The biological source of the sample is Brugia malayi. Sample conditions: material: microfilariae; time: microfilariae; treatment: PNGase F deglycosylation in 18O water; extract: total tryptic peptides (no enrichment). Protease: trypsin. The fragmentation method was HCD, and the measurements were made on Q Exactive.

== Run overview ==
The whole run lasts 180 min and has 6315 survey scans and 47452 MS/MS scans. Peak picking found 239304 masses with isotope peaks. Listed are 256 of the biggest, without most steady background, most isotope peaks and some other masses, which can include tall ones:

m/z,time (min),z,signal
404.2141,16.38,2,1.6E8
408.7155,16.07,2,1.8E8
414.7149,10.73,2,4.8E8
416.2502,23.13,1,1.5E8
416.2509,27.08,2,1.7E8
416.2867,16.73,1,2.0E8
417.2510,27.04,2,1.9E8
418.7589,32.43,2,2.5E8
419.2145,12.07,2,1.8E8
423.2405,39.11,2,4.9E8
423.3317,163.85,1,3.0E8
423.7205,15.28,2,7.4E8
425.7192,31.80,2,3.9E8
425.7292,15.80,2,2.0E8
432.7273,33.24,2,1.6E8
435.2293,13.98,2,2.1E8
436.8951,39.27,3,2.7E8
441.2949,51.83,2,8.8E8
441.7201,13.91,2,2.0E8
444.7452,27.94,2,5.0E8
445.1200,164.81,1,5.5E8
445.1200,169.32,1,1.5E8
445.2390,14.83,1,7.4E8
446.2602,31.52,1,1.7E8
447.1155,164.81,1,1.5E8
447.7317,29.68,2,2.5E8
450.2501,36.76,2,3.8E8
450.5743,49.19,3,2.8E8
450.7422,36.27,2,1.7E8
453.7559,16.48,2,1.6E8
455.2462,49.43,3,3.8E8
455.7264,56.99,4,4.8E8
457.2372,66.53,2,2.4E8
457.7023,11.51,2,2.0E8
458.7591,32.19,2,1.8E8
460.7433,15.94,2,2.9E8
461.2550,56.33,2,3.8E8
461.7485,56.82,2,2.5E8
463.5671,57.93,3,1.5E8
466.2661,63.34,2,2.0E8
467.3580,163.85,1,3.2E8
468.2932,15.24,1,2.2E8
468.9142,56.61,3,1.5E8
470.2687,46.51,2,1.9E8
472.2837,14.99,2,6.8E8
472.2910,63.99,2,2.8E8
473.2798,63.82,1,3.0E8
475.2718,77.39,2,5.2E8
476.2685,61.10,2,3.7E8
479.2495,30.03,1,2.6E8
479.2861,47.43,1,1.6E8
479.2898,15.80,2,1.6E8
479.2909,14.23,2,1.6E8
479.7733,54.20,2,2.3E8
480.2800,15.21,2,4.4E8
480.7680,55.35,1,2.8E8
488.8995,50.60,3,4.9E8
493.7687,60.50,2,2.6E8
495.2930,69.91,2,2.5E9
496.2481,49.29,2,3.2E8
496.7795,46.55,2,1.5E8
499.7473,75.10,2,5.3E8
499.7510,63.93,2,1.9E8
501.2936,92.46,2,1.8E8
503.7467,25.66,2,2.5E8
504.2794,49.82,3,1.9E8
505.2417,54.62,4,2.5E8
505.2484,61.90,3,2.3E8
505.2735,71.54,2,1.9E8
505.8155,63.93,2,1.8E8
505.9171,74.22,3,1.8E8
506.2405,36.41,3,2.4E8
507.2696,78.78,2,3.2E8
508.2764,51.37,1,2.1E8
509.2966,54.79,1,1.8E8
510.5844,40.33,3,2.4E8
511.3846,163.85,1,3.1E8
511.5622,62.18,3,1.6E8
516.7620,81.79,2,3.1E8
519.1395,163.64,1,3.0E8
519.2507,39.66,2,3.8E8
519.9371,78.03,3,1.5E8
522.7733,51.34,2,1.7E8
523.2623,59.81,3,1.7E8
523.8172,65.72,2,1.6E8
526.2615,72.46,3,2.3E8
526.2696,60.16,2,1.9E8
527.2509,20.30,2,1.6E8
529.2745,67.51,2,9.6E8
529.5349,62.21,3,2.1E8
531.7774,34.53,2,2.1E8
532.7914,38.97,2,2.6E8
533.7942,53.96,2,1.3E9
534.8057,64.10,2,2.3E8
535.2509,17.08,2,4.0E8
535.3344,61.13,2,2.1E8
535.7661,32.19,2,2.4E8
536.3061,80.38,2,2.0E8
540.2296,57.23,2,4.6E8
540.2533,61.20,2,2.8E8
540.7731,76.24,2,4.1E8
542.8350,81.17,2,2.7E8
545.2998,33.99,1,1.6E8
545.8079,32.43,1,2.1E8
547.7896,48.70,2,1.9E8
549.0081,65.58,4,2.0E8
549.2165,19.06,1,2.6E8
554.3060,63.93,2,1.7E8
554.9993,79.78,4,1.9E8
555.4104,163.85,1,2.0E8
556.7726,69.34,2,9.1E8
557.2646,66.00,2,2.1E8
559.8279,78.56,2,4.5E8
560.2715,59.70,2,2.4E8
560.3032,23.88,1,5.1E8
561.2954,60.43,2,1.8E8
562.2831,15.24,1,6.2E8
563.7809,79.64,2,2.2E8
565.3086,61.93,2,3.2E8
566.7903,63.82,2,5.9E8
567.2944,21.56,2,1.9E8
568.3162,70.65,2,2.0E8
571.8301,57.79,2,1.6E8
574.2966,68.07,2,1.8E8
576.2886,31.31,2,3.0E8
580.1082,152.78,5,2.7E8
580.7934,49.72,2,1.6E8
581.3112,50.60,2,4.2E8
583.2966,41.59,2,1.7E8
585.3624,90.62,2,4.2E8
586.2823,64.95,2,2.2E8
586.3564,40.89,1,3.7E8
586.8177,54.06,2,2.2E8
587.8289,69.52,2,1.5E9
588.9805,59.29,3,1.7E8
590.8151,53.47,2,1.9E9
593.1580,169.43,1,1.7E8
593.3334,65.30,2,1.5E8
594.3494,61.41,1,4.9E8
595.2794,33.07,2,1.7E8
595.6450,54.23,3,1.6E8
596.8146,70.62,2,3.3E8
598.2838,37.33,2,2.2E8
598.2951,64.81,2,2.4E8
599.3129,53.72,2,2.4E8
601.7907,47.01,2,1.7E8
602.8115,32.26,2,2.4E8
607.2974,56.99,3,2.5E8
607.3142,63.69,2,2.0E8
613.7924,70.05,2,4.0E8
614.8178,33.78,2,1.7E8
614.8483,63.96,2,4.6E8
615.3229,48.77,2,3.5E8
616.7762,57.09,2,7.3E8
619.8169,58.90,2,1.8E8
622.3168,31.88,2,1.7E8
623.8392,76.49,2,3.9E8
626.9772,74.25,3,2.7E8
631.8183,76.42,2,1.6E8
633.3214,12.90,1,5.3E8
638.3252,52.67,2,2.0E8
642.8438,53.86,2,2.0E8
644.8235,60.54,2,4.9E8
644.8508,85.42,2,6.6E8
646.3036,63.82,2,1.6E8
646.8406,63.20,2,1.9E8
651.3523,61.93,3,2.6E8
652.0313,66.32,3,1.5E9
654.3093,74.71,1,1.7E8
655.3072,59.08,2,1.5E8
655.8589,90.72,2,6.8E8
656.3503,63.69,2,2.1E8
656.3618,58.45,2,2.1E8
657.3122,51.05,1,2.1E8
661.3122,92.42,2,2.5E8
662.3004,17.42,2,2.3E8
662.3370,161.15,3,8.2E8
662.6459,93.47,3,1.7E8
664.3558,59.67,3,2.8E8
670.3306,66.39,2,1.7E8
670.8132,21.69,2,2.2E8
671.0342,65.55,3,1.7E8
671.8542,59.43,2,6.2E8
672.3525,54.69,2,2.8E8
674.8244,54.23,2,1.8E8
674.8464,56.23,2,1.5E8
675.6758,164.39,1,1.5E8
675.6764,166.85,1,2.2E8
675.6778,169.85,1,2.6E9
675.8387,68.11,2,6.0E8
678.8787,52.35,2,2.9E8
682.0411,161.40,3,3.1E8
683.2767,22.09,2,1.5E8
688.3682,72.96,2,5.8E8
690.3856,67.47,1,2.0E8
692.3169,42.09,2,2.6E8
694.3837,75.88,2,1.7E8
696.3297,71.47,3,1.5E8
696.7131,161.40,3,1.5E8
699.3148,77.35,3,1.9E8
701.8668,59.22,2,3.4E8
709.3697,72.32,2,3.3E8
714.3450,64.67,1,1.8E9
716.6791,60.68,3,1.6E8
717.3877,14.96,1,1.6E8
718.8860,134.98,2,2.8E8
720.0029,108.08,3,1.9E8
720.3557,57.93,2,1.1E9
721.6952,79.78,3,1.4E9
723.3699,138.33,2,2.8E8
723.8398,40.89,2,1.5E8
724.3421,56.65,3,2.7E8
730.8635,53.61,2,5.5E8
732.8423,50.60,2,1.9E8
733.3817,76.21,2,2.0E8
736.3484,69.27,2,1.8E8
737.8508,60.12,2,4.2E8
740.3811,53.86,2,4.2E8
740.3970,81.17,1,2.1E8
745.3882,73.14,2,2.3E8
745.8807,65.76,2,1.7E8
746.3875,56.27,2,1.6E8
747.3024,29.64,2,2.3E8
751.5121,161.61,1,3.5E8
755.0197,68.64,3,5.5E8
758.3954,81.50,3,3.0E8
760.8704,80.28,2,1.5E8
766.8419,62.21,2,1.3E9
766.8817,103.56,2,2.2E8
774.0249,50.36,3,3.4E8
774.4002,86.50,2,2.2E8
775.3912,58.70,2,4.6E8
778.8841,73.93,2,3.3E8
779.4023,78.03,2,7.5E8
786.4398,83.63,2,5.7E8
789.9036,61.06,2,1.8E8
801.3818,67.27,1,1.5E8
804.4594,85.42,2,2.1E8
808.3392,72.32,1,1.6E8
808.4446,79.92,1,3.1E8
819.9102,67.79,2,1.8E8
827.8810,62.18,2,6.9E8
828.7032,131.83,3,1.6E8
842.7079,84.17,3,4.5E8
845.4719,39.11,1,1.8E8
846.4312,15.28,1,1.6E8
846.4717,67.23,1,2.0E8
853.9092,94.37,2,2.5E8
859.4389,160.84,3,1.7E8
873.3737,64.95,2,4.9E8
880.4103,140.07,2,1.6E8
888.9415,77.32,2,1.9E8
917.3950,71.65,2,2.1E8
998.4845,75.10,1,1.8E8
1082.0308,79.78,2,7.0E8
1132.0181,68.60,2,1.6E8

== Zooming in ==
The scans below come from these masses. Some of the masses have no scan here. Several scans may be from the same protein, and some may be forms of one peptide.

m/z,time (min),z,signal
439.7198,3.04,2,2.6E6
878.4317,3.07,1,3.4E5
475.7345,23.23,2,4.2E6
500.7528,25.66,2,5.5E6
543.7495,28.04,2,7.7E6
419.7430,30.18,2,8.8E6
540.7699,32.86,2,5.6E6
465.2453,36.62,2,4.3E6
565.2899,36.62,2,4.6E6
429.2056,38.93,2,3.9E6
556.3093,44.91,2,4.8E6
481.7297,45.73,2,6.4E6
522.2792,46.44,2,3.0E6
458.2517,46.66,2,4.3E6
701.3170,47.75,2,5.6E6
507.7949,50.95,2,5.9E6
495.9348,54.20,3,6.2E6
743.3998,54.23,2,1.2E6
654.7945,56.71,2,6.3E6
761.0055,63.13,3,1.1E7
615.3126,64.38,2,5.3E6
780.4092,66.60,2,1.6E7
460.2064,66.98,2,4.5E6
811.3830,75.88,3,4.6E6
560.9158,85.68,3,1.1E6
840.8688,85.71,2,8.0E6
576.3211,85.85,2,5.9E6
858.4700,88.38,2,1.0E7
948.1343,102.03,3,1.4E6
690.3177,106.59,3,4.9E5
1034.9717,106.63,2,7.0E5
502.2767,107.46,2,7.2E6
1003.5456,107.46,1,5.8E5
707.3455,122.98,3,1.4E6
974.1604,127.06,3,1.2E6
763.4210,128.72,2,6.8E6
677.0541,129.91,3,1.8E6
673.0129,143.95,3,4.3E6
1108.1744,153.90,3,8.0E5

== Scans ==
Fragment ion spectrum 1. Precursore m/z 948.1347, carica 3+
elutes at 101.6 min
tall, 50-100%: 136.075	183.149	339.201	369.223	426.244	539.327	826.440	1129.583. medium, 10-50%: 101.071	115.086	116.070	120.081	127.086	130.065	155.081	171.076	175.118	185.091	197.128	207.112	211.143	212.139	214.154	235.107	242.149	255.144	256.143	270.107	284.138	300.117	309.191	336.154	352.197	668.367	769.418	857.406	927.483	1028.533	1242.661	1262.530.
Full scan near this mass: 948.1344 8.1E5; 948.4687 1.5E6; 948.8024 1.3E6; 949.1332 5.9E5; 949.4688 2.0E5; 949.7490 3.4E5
Peptide matches:
1) AYTSEGPGPWSEPIQITTTGTELGPPR, probability 99%
From: Fibronectin type III domain containing protein (Bm4801, A0A4E9F3V9)
Peak annotations: 369.223 -> y(3); 826.440 -> y(8); 136.075 -> imm(Y); 426.244 -> y(4); 339.201 -> internal PIQ; 183.149 -> internal PI-28; 539.327 -> y(5); 1129.583 -> y(11); 927.483 -> y(9); 352.197 -> y(3)-17; 1028.533 -> y(10); 155.081 -> internal GP; 175.118 -> y(1); 207.112 -> a(2); 1262.530 -> b(12); 101.071 -> imm(Q); 127.086 -> internal GP-28; 769.418 -> y(7); 211.143 -> internal PI; 235.107 -> b(2); 256.143 -> internal PW-28; 214.154 -> internal IQ-28; 255.144 -> y(2)-17; 668.367 -> y(6); 284.138 -> internal PW; 1242.661 -> y(12); 242.149 -> internal IQ; 336.154 -> b(3)

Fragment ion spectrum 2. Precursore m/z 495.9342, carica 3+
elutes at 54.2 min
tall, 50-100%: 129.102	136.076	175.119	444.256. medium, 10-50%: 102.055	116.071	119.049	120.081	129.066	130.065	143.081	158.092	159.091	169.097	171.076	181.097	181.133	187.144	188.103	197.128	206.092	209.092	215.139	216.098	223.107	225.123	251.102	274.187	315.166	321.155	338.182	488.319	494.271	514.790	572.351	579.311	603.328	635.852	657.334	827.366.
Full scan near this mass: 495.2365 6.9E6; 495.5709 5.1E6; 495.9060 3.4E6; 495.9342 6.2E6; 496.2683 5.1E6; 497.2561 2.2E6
Peptide matches:
1) NTIELDDLKPATR, probability 99%
From: Fibronectin type III domain containing protein (Bm4801, A0A4E9F3V9)
Peak annotations: 444.256 -> y(4); 175.119 -> y(1); 158.092 -> y(1)-17; 579.311 -> y(10)^2+; 635.852 -> y(11)^2+; 188.103 -> a(2); 216.098 -> b(2); 572.351 -> y(5); 102.055 -> imm(E); 514.790 -> y(9)^2+

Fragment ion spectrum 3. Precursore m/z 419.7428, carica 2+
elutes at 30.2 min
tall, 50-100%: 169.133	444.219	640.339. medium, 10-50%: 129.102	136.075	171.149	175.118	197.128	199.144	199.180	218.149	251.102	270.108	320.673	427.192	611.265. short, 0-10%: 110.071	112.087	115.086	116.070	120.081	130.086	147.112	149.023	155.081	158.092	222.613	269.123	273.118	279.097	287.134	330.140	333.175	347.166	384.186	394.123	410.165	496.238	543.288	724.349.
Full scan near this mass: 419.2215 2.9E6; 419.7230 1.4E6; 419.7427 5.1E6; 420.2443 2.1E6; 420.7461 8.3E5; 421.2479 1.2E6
Peptide matches:
1) VVPVPGDR, probability 99%
From: Fibronectin type III domain containing protein (Bm4801, A0A4E9F3V9)
Peak annotations: 444.219 -> y(4); 169.133 -> internal VP-28; 640.339 -> y(6); 171.149 -> a(2); 175.118 -> y(1); 197.128 -> internal VP; 427.192 -> y(4)-17; 320.673 -> y(6)^2+; 270.108 -> internal PGD; 199.144 -> b(2); 222.613 -> y(4)^2+; 158.092 -> y(1)-17; 347.166 -> y(3); 155.081 -> internal PG; 112.087 -> imm(R-17); 330.140 -> y(3)-17; 543.288 -> y(5); 273.118 -> y(2)-17

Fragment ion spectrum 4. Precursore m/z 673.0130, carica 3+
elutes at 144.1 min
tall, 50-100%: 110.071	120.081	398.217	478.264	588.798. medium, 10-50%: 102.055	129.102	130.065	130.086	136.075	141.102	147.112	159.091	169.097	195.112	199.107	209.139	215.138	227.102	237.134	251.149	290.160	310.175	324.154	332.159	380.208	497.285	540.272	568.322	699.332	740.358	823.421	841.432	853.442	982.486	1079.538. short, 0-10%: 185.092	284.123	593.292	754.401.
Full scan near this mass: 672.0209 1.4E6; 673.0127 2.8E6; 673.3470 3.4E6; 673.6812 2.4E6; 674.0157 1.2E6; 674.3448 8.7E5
Peptide matches:
1) FLHVAWSPPEIFDPAYK, probability 99%
From: Fibronectin type III domain containing protein (Bm4801, A0A4E9F3V9)
Peak annotations: 110.071 -> imm(H); 478.264 -> y(4); 120.081 -> imm(F); 398.217 -> b(3); 588.798 -> y(10)^2+; 136.075 -> imm(Y); 227.102 -> internal PE; 841.432 -> b(7); 169.097 -> internal PA; 310.175 -> y(2); 129.102 -> y(1)-18; 1079.538 -> y(9); 699.332 -> internal PPEIFD; 147.112 -> y(1); 740.358 -> y(6); 823.421 -> b(7)-18; 324.154 -> internal PPE; 159.091 -> imm(W); 130.086 -> y(1)-17; 237.134 -> internal HV; 209.139 -> internal HV-28; 199.107 -> internal PE-28; 497.285 -> b(4); 568.322 -> b(5); 141.102 -> internal PA-28; 853.442 -> y(7); 332.159 -> internal PAY; 380.208 -> b(3)-18; 195.112 -> internal PP; 102.055 -> imm(E); 251.149 -> internal LH; 540.272 -> y(9)^2+; 982.486 -> y(8); 284.123 -> internal DPA; 754.401 -> b(6); 593.292 -> y(5); 185.092 -> internal SP

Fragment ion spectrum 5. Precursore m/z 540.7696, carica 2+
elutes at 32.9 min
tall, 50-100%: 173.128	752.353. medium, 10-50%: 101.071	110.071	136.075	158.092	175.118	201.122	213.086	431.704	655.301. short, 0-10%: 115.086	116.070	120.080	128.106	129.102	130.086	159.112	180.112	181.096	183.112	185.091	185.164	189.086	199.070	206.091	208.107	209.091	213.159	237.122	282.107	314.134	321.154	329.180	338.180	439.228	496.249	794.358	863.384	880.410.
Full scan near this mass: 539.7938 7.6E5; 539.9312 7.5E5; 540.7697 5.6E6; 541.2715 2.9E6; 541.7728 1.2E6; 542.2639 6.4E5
Peptide matches:
1) SLQPDTTYR, probability 99%
From: Fibronectin type III domain containing protein (Bm4801, A0A4E9F3V9)
Peak annotations: 173.128 -> a(2); 752.353 -> y(6); 101.071 -> imm(Q); 136.075 -> imm(Y); 175.118 -> y(1); 201.122 -> b(2); 431.704 -> y(7)-18^2+; 213.086 -> internal PD; 655.301 -> y(5); 158.092 -> y(1)-17; 338.180 -> y(2); 321.154 -> y(2)-17; 439.228 -> y(3); 185.091 -> internal PD-28; 863.384 -> y(7)-17; 329.180 -> b(3); 880.410 -> y(7); 314.134 -> internal PDT; 183.112 -> b(2)-18

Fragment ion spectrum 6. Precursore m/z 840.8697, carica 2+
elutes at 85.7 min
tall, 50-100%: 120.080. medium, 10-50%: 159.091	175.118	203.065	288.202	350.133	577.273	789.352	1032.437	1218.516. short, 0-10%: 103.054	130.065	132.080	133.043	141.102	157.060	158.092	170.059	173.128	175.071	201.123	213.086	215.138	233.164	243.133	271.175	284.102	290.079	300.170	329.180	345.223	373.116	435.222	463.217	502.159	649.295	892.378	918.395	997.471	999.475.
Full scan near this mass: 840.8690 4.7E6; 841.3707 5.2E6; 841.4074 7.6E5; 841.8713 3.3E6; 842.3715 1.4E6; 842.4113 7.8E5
Peptide matches:
1) SDFLWNEPDC(cam)ELR, probability 99%
From: Fibronectin type III domain containing protein (Bm4801, A0A4E9F3V9)
Peak annotations: 120.080 -> imm(F); 789.352 -> y(6); 350.133 -> b(3); 1032.437 -> y(8); 159.091 -> imm(W); 175.118 -> y(1); 1218.516 -> y(9); 577.273 -> y(4); 203.065 -> b(2); 288.202 -> y(2); 918.395 -> y(7); 463.217 -> b(4); 649.295 -> b(5); 175.071 -> a(2); 290.079 -> internal C(cam)E; 215.138 -> internal EL-28; 373.116 -> internal PDC(cam); 158.092 -> y(1)-17; 502.159 -> internal EPDC(cam); 213.086 -> internal PD; 133.043 -> imm(C(cam)); 892.378 -> b(7); 435.222 -> a(4); 271.175 -> y(2)-17; 300.170 -> internal LW; 243.133 -> internal EL

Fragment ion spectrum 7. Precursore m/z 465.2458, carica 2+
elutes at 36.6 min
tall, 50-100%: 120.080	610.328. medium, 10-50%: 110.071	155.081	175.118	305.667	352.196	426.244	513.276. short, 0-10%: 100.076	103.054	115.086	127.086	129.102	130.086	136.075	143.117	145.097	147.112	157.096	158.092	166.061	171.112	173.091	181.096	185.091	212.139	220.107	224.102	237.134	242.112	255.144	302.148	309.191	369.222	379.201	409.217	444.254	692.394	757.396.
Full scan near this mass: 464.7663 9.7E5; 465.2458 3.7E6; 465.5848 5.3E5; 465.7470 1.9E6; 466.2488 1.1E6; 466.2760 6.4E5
Peptide matches:
1) ATFPSGPPR, probability 99%
From: Fibronectin type III domain containing protein (Bm4801, A0A4E9F3V9)
Peak annotations: 120.080 -> imm(F); 610.328 -> y(6); 513.276 -> y(5); 305.667 -> y(6)^2+; 426.244 -> y(4); 155.081 -> b(2)-18; 175.118 -> y(1); 352.196 -> y(3)-17; 379.201 -> y(7)^2+; 302.148 -> b(3)-18; 255.144 -> y(2)-17; 757.396 -> y(7); 145.097 -> a(2); 173.091 -> b(2); 369.222 -> y(3); 409.217 -> y(4)-17; 157.096 -> internal PS-28; 224.102 -> internal PSG-18; 185.091 -> internal PS; 242.112 -> internal PSG; 158.092 -> y(1)-17

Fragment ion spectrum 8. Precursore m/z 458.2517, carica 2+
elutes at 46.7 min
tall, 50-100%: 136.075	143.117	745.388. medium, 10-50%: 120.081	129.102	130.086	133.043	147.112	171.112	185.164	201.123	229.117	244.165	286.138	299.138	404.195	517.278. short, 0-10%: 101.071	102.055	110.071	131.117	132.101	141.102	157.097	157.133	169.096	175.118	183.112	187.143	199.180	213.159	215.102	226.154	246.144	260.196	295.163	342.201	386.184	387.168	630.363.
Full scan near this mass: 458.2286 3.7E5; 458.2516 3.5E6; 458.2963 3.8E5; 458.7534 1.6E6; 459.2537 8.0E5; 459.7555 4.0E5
Peptide matches:
1) AVDLLC(cam)PK, probability 99%
From: Fibronectin type III domain containing protein (Bm4801, A0A4E9F3V9)
Peak annotations: 143.117 -> a(2); 745.388 -> y(6); 244.165 -> y(2); 201.123 -> internal DL-28; 129.102 -> y(1)-18; 229.117 -> internal DL; 171.112 -> b(2); 147.112 -> y(1); 404.195 -> y(3); 130.086 -> y(1)-17; 133.043 -> imm(C(cam)); 517.278 -> y(4); 286.138 -> b(3); 226.154 -> y(2)-18; 630.363 -> y(5); 342.201 -> internal DLL; 215.102 -> internal VD; 386.184 -> y(3)-18; 387.168 -> y(3)-17

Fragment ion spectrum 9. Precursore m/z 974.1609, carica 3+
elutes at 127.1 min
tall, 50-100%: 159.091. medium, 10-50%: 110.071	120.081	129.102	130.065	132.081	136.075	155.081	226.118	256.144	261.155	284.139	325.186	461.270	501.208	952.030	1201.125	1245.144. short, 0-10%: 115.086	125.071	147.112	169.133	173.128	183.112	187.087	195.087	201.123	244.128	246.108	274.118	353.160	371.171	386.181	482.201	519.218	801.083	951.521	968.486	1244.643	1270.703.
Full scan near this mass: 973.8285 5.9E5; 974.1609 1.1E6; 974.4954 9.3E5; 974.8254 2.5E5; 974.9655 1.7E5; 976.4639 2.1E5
Peptide matches:
1) SGTWSPWSEPQVGHISEGPVQVISLNK isolated at M+1, probability 90%
From: Fibronectin type III domain containing protein (Bm4801, A0A4E9F3V9)
Peak annotations: 159.091 -> imm(W); 1201.125 -> y(22)^2+; 110.071 -> imm(H); 226.118 -> internal PQ; 501.208 -> b(5)-18; 256.144 -> internal PW-28; 129.102 -> y(1)-18; 284.139 -> internal PW; 1245.144 -> y(23)^2+ iso1; 261.155 -> y(2); 461.270 -> y(4); 325.186 -> internal PQV; 952.030 -> y(18)^2+ iso1; 155.081 -> internal GP; 519.218 -> b(5); 246.108 -> b(3); 183.112 -> internal IS-18; 201.123 -> internal IS; 147.112 -> y(1); 274.118 -> internal WS; 951.521 -> y(18)^2+; 1244.643 -> y(23)^2+; 371.171 -> internal WSP; 195.087 -> internal GH; 1270.703 -> y(12); 244.128 -> y(2)-17; 353.160 -> internal WSP-18; 173.128 -> internal IS-28

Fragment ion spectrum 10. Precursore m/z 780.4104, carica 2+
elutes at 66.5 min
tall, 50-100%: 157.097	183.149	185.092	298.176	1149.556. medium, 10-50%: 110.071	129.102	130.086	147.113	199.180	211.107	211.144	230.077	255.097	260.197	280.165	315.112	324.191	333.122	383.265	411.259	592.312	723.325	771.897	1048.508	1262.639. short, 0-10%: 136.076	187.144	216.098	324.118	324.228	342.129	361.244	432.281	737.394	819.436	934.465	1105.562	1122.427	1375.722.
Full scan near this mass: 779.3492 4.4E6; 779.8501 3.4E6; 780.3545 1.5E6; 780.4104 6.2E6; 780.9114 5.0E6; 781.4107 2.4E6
Peptide matches:
1) SPLITNDNIC(cam)ATIK, probability 99%
From: Fibronectin type III domain containing protein (Bm4801, A0A4E9F3V9)
Peak annotations: 298.176 -> b(3); 185.092 -> b(2); 1149.556 -> y(10); 157.097 -> a(2); 183.149 -> internal PL-28; 211.144 -> internal PL; 147.113 -> y(1); 411.259 -> b(4); 1048.508 -> y(9); 280.165 -> b(3)-18; 592.312 -> y(5); 1262.639 -> y(11); 383.265 -> a(4); 230.077 -> internal ND; 129.102 -> y(1)-18; 315.112 -> internal C(cam)AT-18; 771.897 -> prec-17^2+; 130.086 -> y(1)-17; 333.122 -> internal C(cam)AT; 260.197 -> y(2); 361.244 -> y(3); 934.465 -> y(8); 432.281 -> y(4); 216.098 -> internal TN; 819.436 -> y(7); 324.228 -> internal PLI; 1375.722 -> y(12)

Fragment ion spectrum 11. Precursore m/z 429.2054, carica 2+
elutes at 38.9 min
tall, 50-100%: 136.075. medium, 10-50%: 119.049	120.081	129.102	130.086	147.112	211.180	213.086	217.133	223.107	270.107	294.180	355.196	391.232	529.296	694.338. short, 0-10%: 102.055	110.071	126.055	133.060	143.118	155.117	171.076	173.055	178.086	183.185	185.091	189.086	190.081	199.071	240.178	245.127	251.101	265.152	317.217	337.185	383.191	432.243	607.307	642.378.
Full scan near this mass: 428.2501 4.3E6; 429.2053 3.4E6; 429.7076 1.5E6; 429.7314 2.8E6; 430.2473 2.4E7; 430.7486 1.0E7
Peptide matches:
1) YSTDPFK, probability 98%
From: Fibronectin type III domain containing protein (Bm4801, A0A4E9F3V9)
Peak annotations: 136.075 -> imm(Y); 147.112 -> y(1); 391.232 -> y(3); 129.102 -> y(1)-18; 130.086 -> y(1)-17; 120.081 -> imm(F); 694.338 -> y(6); 217.133 -> internal PF-28; 294.180 -> y(2); 213.086 -> internal DP; 223.107 -> a(2); 607.307 -> y(5); 171.076 -> internal ST-18; 245.127 -> internal PF; 185.091 -> internal DP-28; 251.101 -> b(2); 189.086 -> internal ST

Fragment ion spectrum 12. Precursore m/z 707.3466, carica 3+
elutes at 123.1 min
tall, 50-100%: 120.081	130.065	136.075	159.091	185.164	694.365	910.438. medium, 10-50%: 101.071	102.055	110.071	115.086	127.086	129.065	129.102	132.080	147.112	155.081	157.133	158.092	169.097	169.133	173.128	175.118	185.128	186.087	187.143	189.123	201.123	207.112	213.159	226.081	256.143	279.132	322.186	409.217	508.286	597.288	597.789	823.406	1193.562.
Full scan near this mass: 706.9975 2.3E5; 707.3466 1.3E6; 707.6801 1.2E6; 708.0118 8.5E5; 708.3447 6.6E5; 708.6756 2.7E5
Peptide matches:
1) VLAENSAGQGPWSEWVSFR, probability 99%
From: Fibronectin type III domain containing protein (Bm4801, A0A4E9F3V9)
Peak annotations: 159.091 -> imm(W); 120.081 -> imm(F); 910.438 -> y(7); 185.164 -> a(2); 694.365 -> y(5); 175.118 -> y(1); 409.217 -> y(3); 508.286 -> y(4); 213.159 -> b(2); 823.406 -> y(6); 127.086 -> internal GP-28; 158.092 -> y(1)-17; 155.081 -> internal GP; 101.071 -> imm(Q); 186.087 -> internal GQ; 597.789 -> y(9)^2+ iso1; 597.288 -> y(9)^2+; 157.133 -> internal LA-28; 185.128 -> internal LA; 322.186 -> y(2); 129.065 -> internal AG; 1193.562 -> y(9); 102.055 -> imm(E)

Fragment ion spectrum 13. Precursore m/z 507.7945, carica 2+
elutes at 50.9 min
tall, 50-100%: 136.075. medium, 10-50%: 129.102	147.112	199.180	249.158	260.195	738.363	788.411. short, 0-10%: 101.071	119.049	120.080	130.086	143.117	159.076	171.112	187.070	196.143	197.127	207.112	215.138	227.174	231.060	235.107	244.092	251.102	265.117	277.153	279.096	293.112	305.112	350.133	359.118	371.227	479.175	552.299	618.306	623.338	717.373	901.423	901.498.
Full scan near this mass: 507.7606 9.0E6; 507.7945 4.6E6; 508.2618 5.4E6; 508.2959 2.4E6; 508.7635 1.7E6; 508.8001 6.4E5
Peptide matches:
1) ILAVDDQLK, probability 99%
From: Fibronectin type III domain containing protein (Bm4801, A0A4E9F3V9)
Peak annotations: 738.363 -> b(7)-17; 788.411 -> y(7); 199.180 -> a(2); 129.102 -> y(1)-18; 260.195 -> y(2); 147.112 -> y(1); 130.086 -> y(1)-17; 227.174 -> b(2); 371.227 -> y(3)-17; 618.306 -> y(5); 717.373 -> y(6); 359.118 -> internal DDQ; 101.071 -> imm(Q); 901.498 -> y(8)

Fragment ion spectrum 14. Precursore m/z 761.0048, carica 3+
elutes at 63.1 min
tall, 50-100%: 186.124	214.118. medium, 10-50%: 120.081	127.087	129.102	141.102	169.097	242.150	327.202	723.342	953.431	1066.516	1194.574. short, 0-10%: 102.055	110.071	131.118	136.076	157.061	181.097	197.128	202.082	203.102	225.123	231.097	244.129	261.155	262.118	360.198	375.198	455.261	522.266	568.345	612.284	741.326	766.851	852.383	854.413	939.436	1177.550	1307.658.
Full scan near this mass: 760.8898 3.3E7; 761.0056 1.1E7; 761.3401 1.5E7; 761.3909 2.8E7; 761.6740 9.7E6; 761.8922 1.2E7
Peptide matches:
1) SSDNPTFTEYDGIIEHDANR, probability 90%
From: Fibronectin type III domain containing protein (Bm4801, A0A4E9F3V9)
Peak annotations: 120.081 -> imm(F); 110.071 -> imm(H); 136.076 -> imm(Y); 360.198 -> y(3); 157.061 -> b(2)-18; 939.436 -> y(16)^2+; 766.851 -> y(13)^2+; 612.284 -> y(5); 102.055 -> imm(E); 741.326 -> y(6); 854.413 -> y(7)
Likely also present: NVIQLTESNFNNK, charge 2, m/z 760.89; its peaks: 214.118 -> b(2); 261.155 -> y(2); 327.202 -> b(3); 375.198 -> y(3); 455.261 -> b(4); 522.266 -> y(4); 568.345 -> b(5); 723.342 -> y(6); 852.383 -> y(7); 953.431 -> y(8); 1066.516 -> y(9); 1194.574 -> y(10); 1307.658 -> y(11)

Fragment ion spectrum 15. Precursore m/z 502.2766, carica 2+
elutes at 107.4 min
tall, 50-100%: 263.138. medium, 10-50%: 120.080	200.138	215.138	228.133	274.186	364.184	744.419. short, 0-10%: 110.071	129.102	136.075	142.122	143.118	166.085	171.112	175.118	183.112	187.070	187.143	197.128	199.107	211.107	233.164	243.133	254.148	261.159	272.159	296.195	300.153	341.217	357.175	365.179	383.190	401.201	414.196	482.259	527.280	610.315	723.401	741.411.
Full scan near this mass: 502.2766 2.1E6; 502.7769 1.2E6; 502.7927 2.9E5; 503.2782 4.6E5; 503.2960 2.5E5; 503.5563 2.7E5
Peptide matches:
1) INIEGLTPF, probability 99%
From: Fibronectin type III domain containing protein (Bm4801, A0A4E9F3V9)
Peak annotations: 263.138 -> y(2); 120.080 -> imm(F); 228.133 -> b(2); 200.138 -> a(2); 364.184 -> y(3); 215.138 -> internal LT; 300.153 -> internal IEG; 171.112 -> internal GL; 211.107 -> b(2)-17; 254.148 -> internal GLT-18; 243.133 -> internal IE; 187.143 -> internal LT-28; 341.217 -> b(3); 199.107 -> internal TP; 143.118 -> internal GL-28; 187.070 -> internal EG; 414.196 -> internal NIEG; 197.128 -> internal LT-18; 272.159 -> internal GLT; 166.085 -> y(1); 741.411 -> b(7); 527.280 -> b(5); 357.175 -> internal NIE; 401.201 -> internal EGLT; 723.401 -> b(7)-18

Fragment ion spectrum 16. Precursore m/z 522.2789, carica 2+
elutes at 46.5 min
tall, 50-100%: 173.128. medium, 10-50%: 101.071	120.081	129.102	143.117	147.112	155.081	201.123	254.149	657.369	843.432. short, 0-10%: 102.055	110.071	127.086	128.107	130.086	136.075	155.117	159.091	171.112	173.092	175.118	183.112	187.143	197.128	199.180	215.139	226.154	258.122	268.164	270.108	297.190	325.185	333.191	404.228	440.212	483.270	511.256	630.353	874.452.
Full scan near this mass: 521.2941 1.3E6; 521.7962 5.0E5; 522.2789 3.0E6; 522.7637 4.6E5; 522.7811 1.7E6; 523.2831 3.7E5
Peptide matches:
1) TVADPGVAWK, probability 99%
From: Fibronectin type III domain containing protein (Bm4801, A0A4E9F3V9)
Peak annotations: 173.128 -> a(2); 657.369 -> y(6); 201.123 -> b(2); 843.432 -> y(8); 129.102 -> y(1)-18; 155.081 -> internal PG; 254.149 -> b(3)-18; 147.112 -> y(1); 143.117 -> internal VA-28; 325.185 -> internal PGVA; 130.086 -> y(1)-17; 404.228 -> y(3); 333.191 -> y(2); 159.091 -> imm(W); 183.112 -> b(2)-18; 171.112 -> internal VA; 127.086 -> internal PG-28; 270.108 -> internal DPG; 258.122 -> internal AW

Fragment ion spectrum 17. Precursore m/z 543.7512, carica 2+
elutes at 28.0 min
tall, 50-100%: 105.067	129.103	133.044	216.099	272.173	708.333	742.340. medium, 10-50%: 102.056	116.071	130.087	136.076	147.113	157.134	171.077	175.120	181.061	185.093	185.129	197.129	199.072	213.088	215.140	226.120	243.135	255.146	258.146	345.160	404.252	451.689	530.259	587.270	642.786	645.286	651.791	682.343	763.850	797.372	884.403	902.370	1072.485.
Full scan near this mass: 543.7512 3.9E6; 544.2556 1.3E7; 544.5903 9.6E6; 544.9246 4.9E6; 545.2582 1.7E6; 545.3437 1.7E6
Peptide matches:
1) LAC(cam)PDEEPR, probability 90%
From: Fibronectin type III domain containing protein (Bm4801, A0A4E9F3V9)
Peak annotations: 742.340 -> y(6); 133.044 -> imm(C(cam)); 272.173 -> y(2); 451.689 -> y(7)^2+; 530.259 -> y(4); 157.134 -> a(2); 175.120 -> y(1); 345.160 -> b(3); 255.146 -> y(2)-17; 902.370 -> y(7); 185.129 -> b(2); 645.286 -> y(5); 102.056 -> imm(E)

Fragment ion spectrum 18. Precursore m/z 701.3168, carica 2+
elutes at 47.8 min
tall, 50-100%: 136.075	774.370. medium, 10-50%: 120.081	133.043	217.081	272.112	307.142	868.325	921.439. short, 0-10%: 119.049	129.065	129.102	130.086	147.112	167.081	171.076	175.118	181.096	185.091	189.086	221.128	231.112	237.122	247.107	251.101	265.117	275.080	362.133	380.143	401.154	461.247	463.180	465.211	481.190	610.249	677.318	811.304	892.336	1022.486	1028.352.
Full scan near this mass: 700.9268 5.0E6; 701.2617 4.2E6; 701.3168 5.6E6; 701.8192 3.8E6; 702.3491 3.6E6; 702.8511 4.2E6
Peptide matches:
1) TDYTFPSEANTR, probability 99%
From: Fibronectin type III domain containing protein (Bm4801, A0A4E9F3V9)
Peak annotations: 136.075 -> imm(Y); 774.370 -> y(7); 120.081 -> imm(F); 217.081 -> b(2); 921.439 -> y(8); 463.180 -> b(4)-18; 1022.486 -> y(9); 247.107 -> internal YT-18; 189.086 -> a(2); 175.118 -> y(1); 461.247 -> y(4); 677.318 -> y(6); 380.143 -> b(3); 265.117 -> internal YT; 362.133 -> b(3)-18; 237.122 -> internal YT-28; 481.190 -> b(4); 167.081 -> internal PS-18; 610.249 -> b(5)-18; 185.091 -> internal PS

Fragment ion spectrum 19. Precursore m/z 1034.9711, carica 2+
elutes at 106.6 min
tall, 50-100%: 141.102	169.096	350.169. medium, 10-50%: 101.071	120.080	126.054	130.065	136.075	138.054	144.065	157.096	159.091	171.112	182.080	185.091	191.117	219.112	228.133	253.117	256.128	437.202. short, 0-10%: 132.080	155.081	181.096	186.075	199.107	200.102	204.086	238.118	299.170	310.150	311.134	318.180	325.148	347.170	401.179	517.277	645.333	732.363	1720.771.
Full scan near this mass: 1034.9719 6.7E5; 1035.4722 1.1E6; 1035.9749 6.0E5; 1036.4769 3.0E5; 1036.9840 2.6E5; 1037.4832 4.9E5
Peptide matches:
1) FAVQAQSPTGSWGEWSPAY, probability 99%
From: Fibronectin type III domain containing protein (Bm4801, A0A4E9F3V9)
Peak annotations: 350.169 -> y(3); 169.096 -> internal PA; 141.102 -> internal PA-28; 159.091 -> imm(W); 120.080 -> imm(F); 437.202 -> y(4); 185.091 -> internal SP; 219.112 -> b(2); 253.117 -> y(2); 256.128 -> internal PTG; 228.133 -> internal VQ; 157.096 -> internal SP-28; 136.075 -> imm(Y); 182.080 -> y(1); 191.117 -> a(2); 101.071 -> imm(Q); 171.112 -> internal AV; 238.118 -> internal PTG-18; 732.363 -> b(7); 200.102 -> internal QA; 299.170 -> internal AVQ; 199.107 -> internal PT; 645.333 -> b(6); 181.096 -> internal PT-18; 517.277 -> b(5); 318.180 -> b(3)

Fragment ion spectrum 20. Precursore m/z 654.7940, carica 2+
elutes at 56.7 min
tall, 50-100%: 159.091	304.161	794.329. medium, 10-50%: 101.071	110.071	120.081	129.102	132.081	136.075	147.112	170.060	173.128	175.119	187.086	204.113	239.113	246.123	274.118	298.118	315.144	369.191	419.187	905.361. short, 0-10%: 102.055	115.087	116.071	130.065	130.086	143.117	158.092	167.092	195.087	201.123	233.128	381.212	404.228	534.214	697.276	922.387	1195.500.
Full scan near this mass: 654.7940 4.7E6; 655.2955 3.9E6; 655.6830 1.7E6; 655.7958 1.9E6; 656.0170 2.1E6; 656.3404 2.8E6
Peptide matches:
1) ISWQPYDDER, probability 99%
From: Fibronectin type III domain containing protein (Bm4801, A0A4E9F3V9)
Peak annotations: 794.329 -> y(6); 159.091 -> imm(W); 304.161 -> y(2); 175.119 -> y(1); 136.075 -> imm(Y); 315.144 -> internal WQ; 274.118 -> internal SW; 101.071 -> imm(Q); 419.187 -> y(3); 905.361 -> y(7)-17; 246.123 -> internal SW-28; 369.191 -> b(3)-18; 173.128 -> a(2); 158.092 -> y(1)-17; 201.123 -> b(2); 922.387 -> y(7); 534.214 -> y(4); 697.276 -> y(5); 1195.500 -> y(9); 102.055 -> imm(E)

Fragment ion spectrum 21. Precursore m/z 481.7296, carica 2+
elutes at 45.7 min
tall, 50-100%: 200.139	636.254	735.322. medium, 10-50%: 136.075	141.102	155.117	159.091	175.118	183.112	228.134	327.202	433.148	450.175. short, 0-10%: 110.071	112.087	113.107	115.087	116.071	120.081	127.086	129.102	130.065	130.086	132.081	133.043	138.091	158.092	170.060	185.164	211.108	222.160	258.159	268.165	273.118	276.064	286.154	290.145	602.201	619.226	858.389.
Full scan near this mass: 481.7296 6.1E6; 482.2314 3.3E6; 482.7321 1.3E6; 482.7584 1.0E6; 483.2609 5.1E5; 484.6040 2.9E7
Peptide matches:
1) NLVWC(cam)DR, probability 99%
From: Fibronectin type III domain containing protein (Bm4801, A0A4E9F3V9)
Peak annotations: 200.139 -> a(2); 636.254 -> y(4); 735.322 -> y(5); 175.118 -> y(1); 228.134 -> b(2); 159.091 -> imm(W); 327.202 -> b(3); 450.175 -> y(3); 433.148 -> y(3)-17; 158.092 -> y(1)-17; 133.043 -> imm(C(cam)); 290.145 -> y(2); 112.087 -> imm(R-17); 276.064 -> internal C(cam)D; 258.159 -> internal VW-28; 619.226 -> y(4)-17; 273.118 -> y(2)-17; 286.154 -> internal VW; 211.108 -> b(2)-17

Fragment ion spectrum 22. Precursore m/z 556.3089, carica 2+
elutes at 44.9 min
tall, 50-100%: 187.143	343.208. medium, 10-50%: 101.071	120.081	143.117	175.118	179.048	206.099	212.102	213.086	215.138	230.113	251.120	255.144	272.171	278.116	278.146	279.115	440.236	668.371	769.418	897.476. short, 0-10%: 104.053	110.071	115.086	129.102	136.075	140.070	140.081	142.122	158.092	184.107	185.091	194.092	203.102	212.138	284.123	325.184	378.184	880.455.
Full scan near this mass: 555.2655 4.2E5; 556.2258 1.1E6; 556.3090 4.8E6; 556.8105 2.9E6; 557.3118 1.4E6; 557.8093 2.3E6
Peptide matches:
1) TLQTLPDAPR, probability 99%
From: Fibronectin type III domain containing protein (Bm4801, A0A4E9F3V9)
Peak annotations: 187.143 -> a(2); 343.208 -> y(3); 101.071 -> imm(Q); 175.118 -> y(1); 255.144 -> y(2)-17; 897.476 -> y(8); 213.086 -> internal PD; 215.138 -> b(2); 212.102 -> internal QT-18; 440.236 -> y(8)-18^2+; 668.371 -> y(6); 272.171 -> y(2); 278.146 -> y(5)^2+; 230.113 -> internal QT; 284.123 -> internal PDA; 185.091 -> internal PD-28; 158.092 -> y(1)-17; 880.455 -> y(8)-17; 325.184 -> b(3)-18

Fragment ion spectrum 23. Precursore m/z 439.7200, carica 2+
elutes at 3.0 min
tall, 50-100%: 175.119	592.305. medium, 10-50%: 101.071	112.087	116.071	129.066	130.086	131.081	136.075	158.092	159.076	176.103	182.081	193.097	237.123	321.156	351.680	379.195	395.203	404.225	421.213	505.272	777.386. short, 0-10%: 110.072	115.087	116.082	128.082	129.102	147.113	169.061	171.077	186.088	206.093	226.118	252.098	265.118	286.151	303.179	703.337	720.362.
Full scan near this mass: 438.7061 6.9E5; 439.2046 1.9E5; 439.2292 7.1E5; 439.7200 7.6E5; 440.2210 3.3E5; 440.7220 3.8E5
Peptide matches:
1) TGQSTTQR, probability 99%
From: Fibronectin type III domain containing protein (Bm4801, A0A4E9F3V9)
Peak annotations: 175.119 -> y(1); 592.305 -> y(5); 131.081 -> a(2); 159.076 -> b(2); 101.071 -> imm(Q); 158.092 -> y(1)-17; 505.272 -> y(4); 351.680 -> y(6)-18^2+; 404.225 -> y(3); 777.386 -> y(7); 112.087 -> imm(R-17); 720.362 -> y(6); 186.088 -> internal GQ; 703.337 -> y(6)-17; 303.179 -> y(2); 286.151 -> y(2)-17

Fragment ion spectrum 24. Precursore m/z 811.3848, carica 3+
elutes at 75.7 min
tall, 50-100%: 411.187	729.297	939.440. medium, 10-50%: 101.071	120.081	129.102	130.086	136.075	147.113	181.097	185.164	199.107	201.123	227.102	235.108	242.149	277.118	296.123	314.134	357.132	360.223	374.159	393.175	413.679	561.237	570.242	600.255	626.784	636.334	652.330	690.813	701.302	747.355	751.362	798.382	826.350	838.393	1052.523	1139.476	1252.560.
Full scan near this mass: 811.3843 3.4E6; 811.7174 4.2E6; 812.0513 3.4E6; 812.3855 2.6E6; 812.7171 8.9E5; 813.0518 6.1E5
Peptide matches:
1) C(cam)GRPEEPPTDLQLTSDFENVK, probability 99%
From: Fibronectin type III domain containing protein (Bm4801, A0A4E9F3V9)
Peak annotations: 729.297 -> b(6); 939.440 -> y(8); 411.187 -> y(7)-17^2+; 120.081 -> imm(F); 838.393 -> y(7); 570.242 -> b(10)^2+; 701.302 -> a(6); 1052.523 -> y(9); 690.813 -> b(12)^2+; 1139.476 -> b(10); 600.255 -> b(5); 747.355 -> b(13)^2+; 374.159 -> b(3); 626.784 -> b(11)^2+; 147.113 -> y(1); 413.679 -> b(7)^2+; 314.134 -> internal PTD; 227.102 -> b(4)-18^2+; 277.118 -> internal FE; 636.334 -> y(5); 360.223 -> y(3); 652.330 -> internal PPTDLQ; 129.102 -> y(1)-18; 199.107 -> internal PT; 181.097 -> internal PT-18; 101.071 -> imm(Q); 1252.560 -> b(11); 130.086 -> y(1)-17; 357.132 -> b(3)-17; 296.123 -> internal PTD-18; 751.362 -> y(6); 826.350 -> b(7); 242.149 -> internal LQ; 561.237 -> b(10)-18^2+

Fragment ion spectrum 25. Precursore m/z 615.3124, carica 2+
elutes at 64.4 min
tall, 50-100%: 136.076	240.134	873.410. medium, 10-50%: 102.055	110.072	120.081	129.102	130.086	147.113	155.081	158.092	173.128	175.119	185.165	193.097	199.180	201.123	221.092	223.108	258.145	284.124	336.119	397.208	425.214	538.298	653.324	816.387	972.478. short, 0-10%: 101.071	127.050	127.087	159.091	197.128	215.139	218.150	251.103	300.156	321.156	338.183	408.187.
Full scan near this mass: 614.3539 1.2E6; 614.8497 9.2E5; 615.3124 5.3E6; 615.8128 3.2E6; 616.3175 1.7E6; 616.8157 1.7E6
Peptide matches:
1) GSIVGYDISYR, probability 99%
From: Fibronectin type III domain containing protein (Bm4801, A0A4E9F3V9)
Peak annotations: 873.410 -> y(7); 136.076 -> imm(Y); 240.134 -> b(3)-18; 538.298 -> y(4); 972.478 -> y(8); 175.119 -> y(1); 258.145 -> b(3); 201.123 -> internal SI; 223.108 -> internal SY-28; 193.097 -> internal GY-28; 816.387 -> y(6); 336.119 -> internal GYD; 653.324 -> y(5); 158.092 -> y(1)-17; 221.092 -> internal GY; 173.128 -> internal SI-28; 425.214 -> y(3); 127.050 -> b(2)-18; 321.156 -> y(2)-17; 251.103 -> internal SY; 338.183 -> y(2); 408.187 -> y(3)-17

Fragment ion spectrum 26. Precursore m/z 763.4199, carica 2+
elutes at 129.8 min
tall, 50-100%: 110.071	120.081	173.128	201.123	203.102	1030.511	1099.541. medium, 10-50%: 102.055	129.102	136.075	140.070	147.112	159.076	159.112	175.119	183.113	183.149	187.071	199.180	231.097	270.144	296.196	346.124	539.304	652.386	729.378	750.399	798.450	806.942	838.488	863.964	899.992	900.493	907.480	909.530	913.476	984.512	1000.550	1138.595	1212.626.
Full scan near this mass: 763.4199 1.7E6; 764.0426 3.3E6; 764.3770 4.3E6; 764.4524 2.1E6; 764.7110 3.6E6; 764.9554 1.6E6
Peptide matches:
1) LSLLDADTLYFVR, probability 99%
From: Fibronectin type III domain containing protein (Bm4801, A0A4E9F3V9)
Peak annotations: 120.081 -> imm(F); 201.123 -> b(2); 173.128 -> a(2); 1099.541 -> y(9); 175.119 -> y(1); 296.196 -> b(3)-18; 136.075 -> imm(Y); 183.113 -> b(2)-18; 984.512 -> y(8); 798.450 -> y(6); 1212.626 -> y(10); 913.476 -> y(7)
Likely also present: TEDMSNLTFLNDASVLHNLR, charge 3, m/z 764.04; its peaks: 231.097 -> b(2); 346.124 -> b(3); 539.304 -> y(4); 652.386 -> y(5); 838.488 -> y(7); 909.530 -> y(8); 1138.595 -> y(10)

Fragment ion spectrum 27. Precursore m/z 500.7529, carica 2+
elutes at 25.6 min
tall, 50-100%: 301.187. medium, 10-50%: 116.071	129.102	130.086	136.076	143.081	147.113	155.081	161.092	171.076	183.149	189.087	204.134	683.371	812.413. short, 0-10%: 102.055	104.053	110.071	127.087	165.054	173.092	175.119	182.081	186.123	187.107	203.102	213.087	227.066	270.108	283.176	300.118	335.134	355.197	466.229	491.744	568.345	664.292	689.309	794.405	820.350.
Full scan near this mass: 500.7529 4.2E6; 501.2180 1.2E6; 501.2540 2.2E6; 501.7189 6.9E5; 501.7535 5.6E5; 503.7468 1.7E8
Peptide matches:
1) STEDGPIPGK, probability 99%
From: Fibronectin type III domain containing protein (Bm4801, A0A4E9F3V9)
Peak annotations: 301.187 -> y(3); 204.134 -> y(2); 129.102 -> y(1)-18; 147.113 -> y(1); 161.092 -> a(2); 812.413 -> y(8); 171.076 -> b(2)-18; 155.081 -> internal GP; 189.087 -> b(2); 130.086 -> y(1)-17; 683.371 -> y(7); 186.123 -> y(2)-18; 102.055 -> imm(E); 568.345 -> y(6); 283.176 -> y(3)-18; 127.087 -> internal GP-28; 300.118 -> b(3)-18; 270.108 -> internal DGP; 491.744 -> prec-18^2+; 187.107 -> y(2)-17; 794.405 -> y(8)-18

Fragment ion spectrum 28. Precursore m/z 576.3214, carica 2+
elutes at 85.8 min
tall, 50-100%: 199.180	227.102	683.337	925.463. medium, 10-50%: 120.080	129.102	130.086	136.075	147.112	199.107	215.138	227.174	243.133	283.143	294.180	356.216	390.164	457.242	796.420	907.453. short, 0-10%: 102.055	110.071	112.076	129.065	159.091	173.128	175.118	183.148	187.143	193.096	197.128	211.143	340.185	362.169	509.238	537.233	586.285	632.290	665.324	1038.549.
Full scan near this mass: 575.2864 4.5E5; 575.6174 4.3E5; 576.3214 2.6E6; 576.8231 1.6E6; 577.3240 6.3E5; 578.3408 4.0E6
Peptide matches:
1) IIEIPEYFK, probability 99%
From: Fibronectin type III domain containing protein (Bm4801, A0A4E9F3V9)
Peak annotations: 199.180 -> a(2); 925.463 -> y(7); 227.102 -> internal PE; 683.337 -> y(5); 227.174 -> b(2); 136.075 -> imm(Y); 390.164 -> internal PEY; 120.080 -> imm(F); 199.107 -> internal PE-28; 129.102 -> y(1)-18; 215.138 -> internal IE-28; 796.420 -> y(6); 294.180 -> y(2); 147.112 -> y(1); 356.216 -> b(3); 457.242 -> y(3); 243.133 -> internal IE; 907.453 -> y(7)-18; 130.086 -> y(1)-17; 1038.549 -> y(8); 102.055 -> imm(E); 537.233 -> internal PEYF; 183.148 -> internal IP-28; 211.143 -> internal IP; 665.324 -> y(5)-18; 340.185 -> internal EIP; 586.285 -> y(4)

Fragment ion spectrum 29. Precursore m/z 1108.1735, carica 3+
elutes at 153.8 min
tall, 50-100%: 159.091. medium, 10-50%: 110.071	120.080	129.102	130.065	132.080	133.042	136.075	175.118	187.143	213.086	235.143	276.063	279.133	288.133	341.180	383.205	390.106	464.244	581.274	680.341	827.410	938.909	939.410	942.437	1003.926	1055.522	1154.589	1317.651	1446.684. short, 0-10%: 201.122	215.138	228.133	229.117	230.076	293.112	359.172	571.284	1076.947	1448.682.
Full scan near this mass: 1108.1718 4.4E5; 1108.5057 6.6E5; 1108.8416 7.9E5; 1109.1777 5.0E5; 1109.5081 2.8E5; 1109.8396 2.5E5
Peptide matches:
1) LTWTSPDKDSWAC(cam)DNVEYVIDFVN(deam)TTSR isolated at M+2, probability 20%
2) LTWTSPDKDSWAC(cam)DN(deam)VEYVIDFVNTTSR isolated at M+2, probability 15%
3) none of these, probability 65%
From: Fibronectin type III domain containing protein (Bm4801, A0A4E9F3V9), if the peptide is right
Peak annotations under the best match: 159.091 -> imm(W); 464.244 -> y(4); 136.075 -> imm(Y); 939.410 -> b(16)^2+ iso1; 120.080 -> imm(F); 938.909 -> b(16)^2+; 175.118 -> y(1); 187.143 -> a(2); 133.042 -> imm(C(cam)); 390.106 -> internal C(cam)DN; 341.180 -> internal PDK; 383.205 -> b(3)-18; 215.138 -> b(2); 571.284 -> b(5)-18

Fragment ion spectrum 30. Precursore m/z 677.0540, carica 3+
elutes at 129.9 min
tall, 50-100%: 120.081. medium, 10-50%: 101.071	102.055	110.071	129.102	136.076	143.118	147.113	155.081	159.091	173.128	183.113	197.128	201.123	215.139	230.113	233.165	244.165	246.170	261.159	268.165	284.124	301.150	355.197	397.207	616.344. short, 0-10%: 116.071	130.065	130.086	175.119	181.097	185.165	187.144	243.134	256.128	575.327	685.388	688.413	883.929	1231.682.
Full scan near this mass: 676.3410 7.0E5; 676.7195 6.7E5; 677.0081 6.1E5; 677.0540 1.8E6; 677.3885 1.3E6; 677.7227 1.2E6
Peptide matches:
1) ATLVTQALPGELFLTVEPK isolated at M+2, probability 60%
2) none of these, probability 40%
From: Fibronectin type III domain containing protein (Bm4801, A0A4E9F3V9), if the peptide is right
Peak annotations: 120.081 -> imm(F); 284.124 -> internal PGE; 268.165 -> b(3)-18; 155.081 -> b(2)-18; 244.165 -> y(2); 129.102 -> y(1)-18; 301.150 -> internal TQA; 397.207 -> internal LPGE; 147.113 -> y(1); 101.071 -> imm(Q); 102.055 -> imm(E); 355.197 -> y(3)-18; 130.086 -> y(1)-17; 685.388 -> b(7)

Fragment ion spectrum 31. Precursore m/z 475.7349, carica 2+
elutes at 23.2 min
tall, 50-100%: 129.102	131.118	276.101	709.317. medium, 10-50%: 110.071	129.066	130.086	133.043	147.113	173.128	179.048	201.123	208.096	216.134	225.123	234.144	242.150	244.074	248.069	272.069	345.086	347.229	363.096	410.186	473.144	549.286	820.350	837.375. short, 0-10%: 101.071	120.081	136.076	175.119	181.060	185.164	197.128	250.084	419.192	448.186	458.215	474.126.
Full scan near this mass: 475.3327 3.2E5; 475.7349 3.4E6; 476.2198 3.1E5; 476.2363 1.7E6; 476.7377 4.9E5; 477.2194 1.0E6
Peptide matches:
1) LQC(cam)SDISK, probability 99%
From: Fibronectin type III domain containing protein (Bm4801, A0A4E9F3V9)
Peak annotations: 709.317 -> y(6); 129.102 -> y(1)-18; 363.096 -> internal C(cam)SD; 147.113 -> y(1); 234.144 -> y(2); 130.086 -> y(1)-17; 242.150 -> b(2); 133.043 -> imm(C(cam)); 345.086 -> internal C(cam)SD-18; 820.350 -> y(7)-17; 225.123 -> b(2)-17; 549.286 -> y(5); 347.229 -> y(3); 837.375 -> y(7); 410.186 -> y(7)-18^2+; 216.134 -> y(2)-18; 101.071 -> imm(Q); 419.192 -> y(7)^2+

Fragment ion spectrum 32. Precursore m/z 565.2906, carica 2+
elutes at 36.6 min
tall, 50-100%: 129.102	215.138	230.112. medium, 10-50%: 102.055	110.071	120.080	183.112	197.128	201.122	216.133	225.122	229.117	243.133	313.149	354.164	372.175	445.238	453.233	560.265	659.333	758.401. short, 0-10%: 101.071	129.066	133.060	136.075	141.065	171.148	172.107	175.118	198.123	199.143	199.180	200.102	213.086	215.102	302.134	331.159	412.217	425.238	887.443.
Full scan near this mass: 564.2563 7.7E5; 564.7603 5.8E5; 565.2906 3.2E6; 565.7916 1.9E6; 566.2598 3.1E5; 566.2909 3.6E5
Peptide matches:
1) ELEVVDSKPN, probability 99%
From: Fibronectin type III domain containing protein (Bm4801, A0A4E9F3V9)
Peak annotations: 215.138 -> a(2); 230.112 -> y(2); 102.055 -> a(1); 659.333 -> y(6); 225.122 -> b(2)-18; 216.133 -> internal SK; 560.265 -> y(5); 354.164 -> b(3)-18; 243.133 -> b(2); 201.122 -> internal EV-28; 445.238 -> y(4); 372.175 -> b(3); 229.117 -> internal EV; 313.149 -> internal DSK-18; 453.233 -> b(4)-18; 758.401 -> y(7); 198.123 -> internal SK-18; 171.148 -> internal VV-28; 887.443 -> y(8); 213.086 -> y(2)-17; 215.102 -> internal VD; 331.159 -> internal DSK; 133.060 -> y(1); 199.143 -> internal VV; 302.134 -> internal VDS

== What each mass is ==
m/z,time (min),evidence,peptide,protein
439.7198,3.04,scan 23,TGQSTTQR,Fibronectin type III domain containing protein (A0A4E9F3V9)
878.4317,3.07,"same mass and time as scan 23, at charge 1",TGQSTTQR,Fibronectin type III domain containing protein (A0A4E9F3V9)
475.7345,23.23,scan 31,LQC(cam)SDISK,Fibronectin type III domain containing protein (A0A4E9F3V9)
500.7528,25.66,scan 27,STEDGPIPGK,Fibronectin type III domain containing protein (A0A4E9F3V9)
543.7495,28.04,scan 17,LAC(cam)PDEEPR,Fibronectin type III domain containing protein (A0A4E9F3V9)
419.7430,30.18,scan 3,VVPVPGDR,Fibronectin type III domain containing protein (A0A4E9F3V9)
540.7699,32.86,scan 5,SLQPDTTYR,Fibronectin type III domain containing protein (A0A4E9F3V9)
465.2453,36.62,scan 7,ATFPSGPPR,Fibronectin type III domain containing protein (A0A4E9F3V9)
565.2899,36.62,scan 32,ELEVVDSKPN,Fibronectin type III domain containing protein (A0A4E9F3V9)
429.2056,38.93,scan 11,YSTDPFK,Fibronectin type III domain containing protein (A0A4E9F3V9)
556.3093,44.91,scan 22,TLQTLPDAPR,Fibronectin type III domain containing protein (A0A4E9F3V9)
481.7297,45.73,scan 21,NLVWC(cam)DR,Fibronectin type III domain containing protein (A0A4E9F3V9)
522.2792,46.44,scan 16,TVADPGVAWK,Fibronectin type III domain containing protein (A0A4E9F3V9)
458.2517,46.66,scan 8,AVDLLC(cam)PK,Fibronectin type III domain containing protein (A0A4E9F3V9)
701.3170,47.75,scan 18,TDYTFPSEANTR,Fibronectin type III domain containing protein (A0A4E9F3V9)
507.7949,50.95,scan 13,ILAVDDQLK,Fibronectin type III domain containing protein (A0A4E9F3V9)
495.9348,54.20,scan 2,NTIELDDLKPATR,Fibronectin type III domain containing protein (A0A4E9F3V9)
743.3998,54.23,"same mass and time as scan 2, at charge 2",NTIELDDLKPATR,Fibronectin type III domain containing protein (A0A4E9F3V9)
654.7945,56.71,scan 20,ISWQPYDDER,Fibronectin type III domain containing protein (A0A4E9F3V9)
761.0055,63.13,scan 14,SSDNPTFTEYDGIIEHDANR,Fibronectin type III domain containing protein (A0A4E9F3V9)
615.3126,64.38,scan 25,GSIVGYDISYR,Fibronectin type III domain containing protein (A0A4E9F3V9)
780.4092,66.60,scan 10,SPLITNDNIC(cam)ATIK,Fibronectin type III domain containing protein (A0A4E9F3V9)
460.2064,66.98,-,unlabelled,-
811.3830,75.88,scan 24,C(cam)GRPEEPPTDLQLTSDFENVK,Fibronectin type III domain containing protein (A0A4E9F3V9)
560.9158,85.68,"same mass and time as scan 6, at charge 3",SDFLWNEPDC(cam)ELR,Fibronectin type III domain containing protein (A0A4E9F3V9)
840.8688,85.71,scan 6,SDFLWNEPDC(cam)ELR,Fibronectin type III domain containing protein (A0A4E9F3V9)
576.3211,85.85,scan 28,IIEIPEYFK,Fibronectin type III domain containing protein (A0A4E9F3V9)
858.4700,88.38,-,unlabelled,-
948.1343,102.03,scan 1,AYTSEGPGPWSEPIQITTTGTELGPPR,Fibronectin type III domain containing protein (A0A4E9F3V9)
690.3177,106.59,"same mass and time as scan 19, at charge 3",FAVQAQSPTGSWGEWSPAY,Fibronectin type III domain containing protein (A0A4E9F3V9)
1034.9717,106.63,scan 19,FAVQAQSPTGSWGEWSPAY,Fibronectin type III domain containing protein (A0A4E9F3V9)
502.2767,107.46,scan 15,INIEGLTPF,Fibronectin type III domain containing protein (A0A4E9F3V9)
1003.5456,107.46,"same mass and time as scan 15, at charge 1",INIEGLTPF,Fibronectin type III domain containing protein (A0A4E9F3V9)
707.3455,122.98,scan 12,VLAENSAGQGPWSEWVSFR,Fibronectin type III domain containing protein (A0A4E9F3V9)
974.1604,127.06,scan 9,SGTWSPWSEPQVGHISEGPVQVISLNK isolated at M+1,Fibronectin type III domain containing protein (A0A4E9F3V9)
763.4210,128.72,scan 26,LSLLDADTLYFVR,Fibronectin type III domain containing protein (A0A4E9F3V9)
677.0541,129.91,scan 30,ATLVTQALPGELFLTVEPK isolated at M+2 (uncertain),"Fibronectin type III domain containing protein (A0A4E9F3V9), if the peptide is right"
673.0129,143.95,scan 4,FLHVAWSPPEIFDPAYK,Fibronectin type III domain containing protein (A0A4E9F3V9)
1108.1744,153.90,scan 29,LTWTSPDKDSWAC(cam)DNVEYVIDFVN(deam)TTSR isolated at M+2 (only a guess),"Fibronectin type III domain containing protein (A0A4E9F3V9), if the peptide is right"

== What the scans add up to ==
- Scans 1, 2, 3, 4, 5, 6, 7, 8, 9, 10, 11, 12, 13, 14, 15, 16, 17, 18, 19, 20, 21, 22, 23, 24, 25, 26, 27, 28, 31 and 32: 30 peptides of Fibronectin type III domain containing protein (Bm4801, A0A4E9F3V9). These scans cover residues 251-260, 323-332, 406-414, 493-505, 635-643, 1593-1619, 1858-1877, 1934-1944, 1949-1957, 2072-2080, 2215-2224, 2310-2316, 2357-2376, 2383-2395, 2635-2647, 2669-2676, 2692-2710, 2771-2778, 2830-2839, 2925-2945, 3133-3141, 3213-3239, 3298-3339, 3345-3354, 3467-3483, 3655-3661 and 3703-3710 of its 4470 residues. Scans 29 and 30 may belong here too.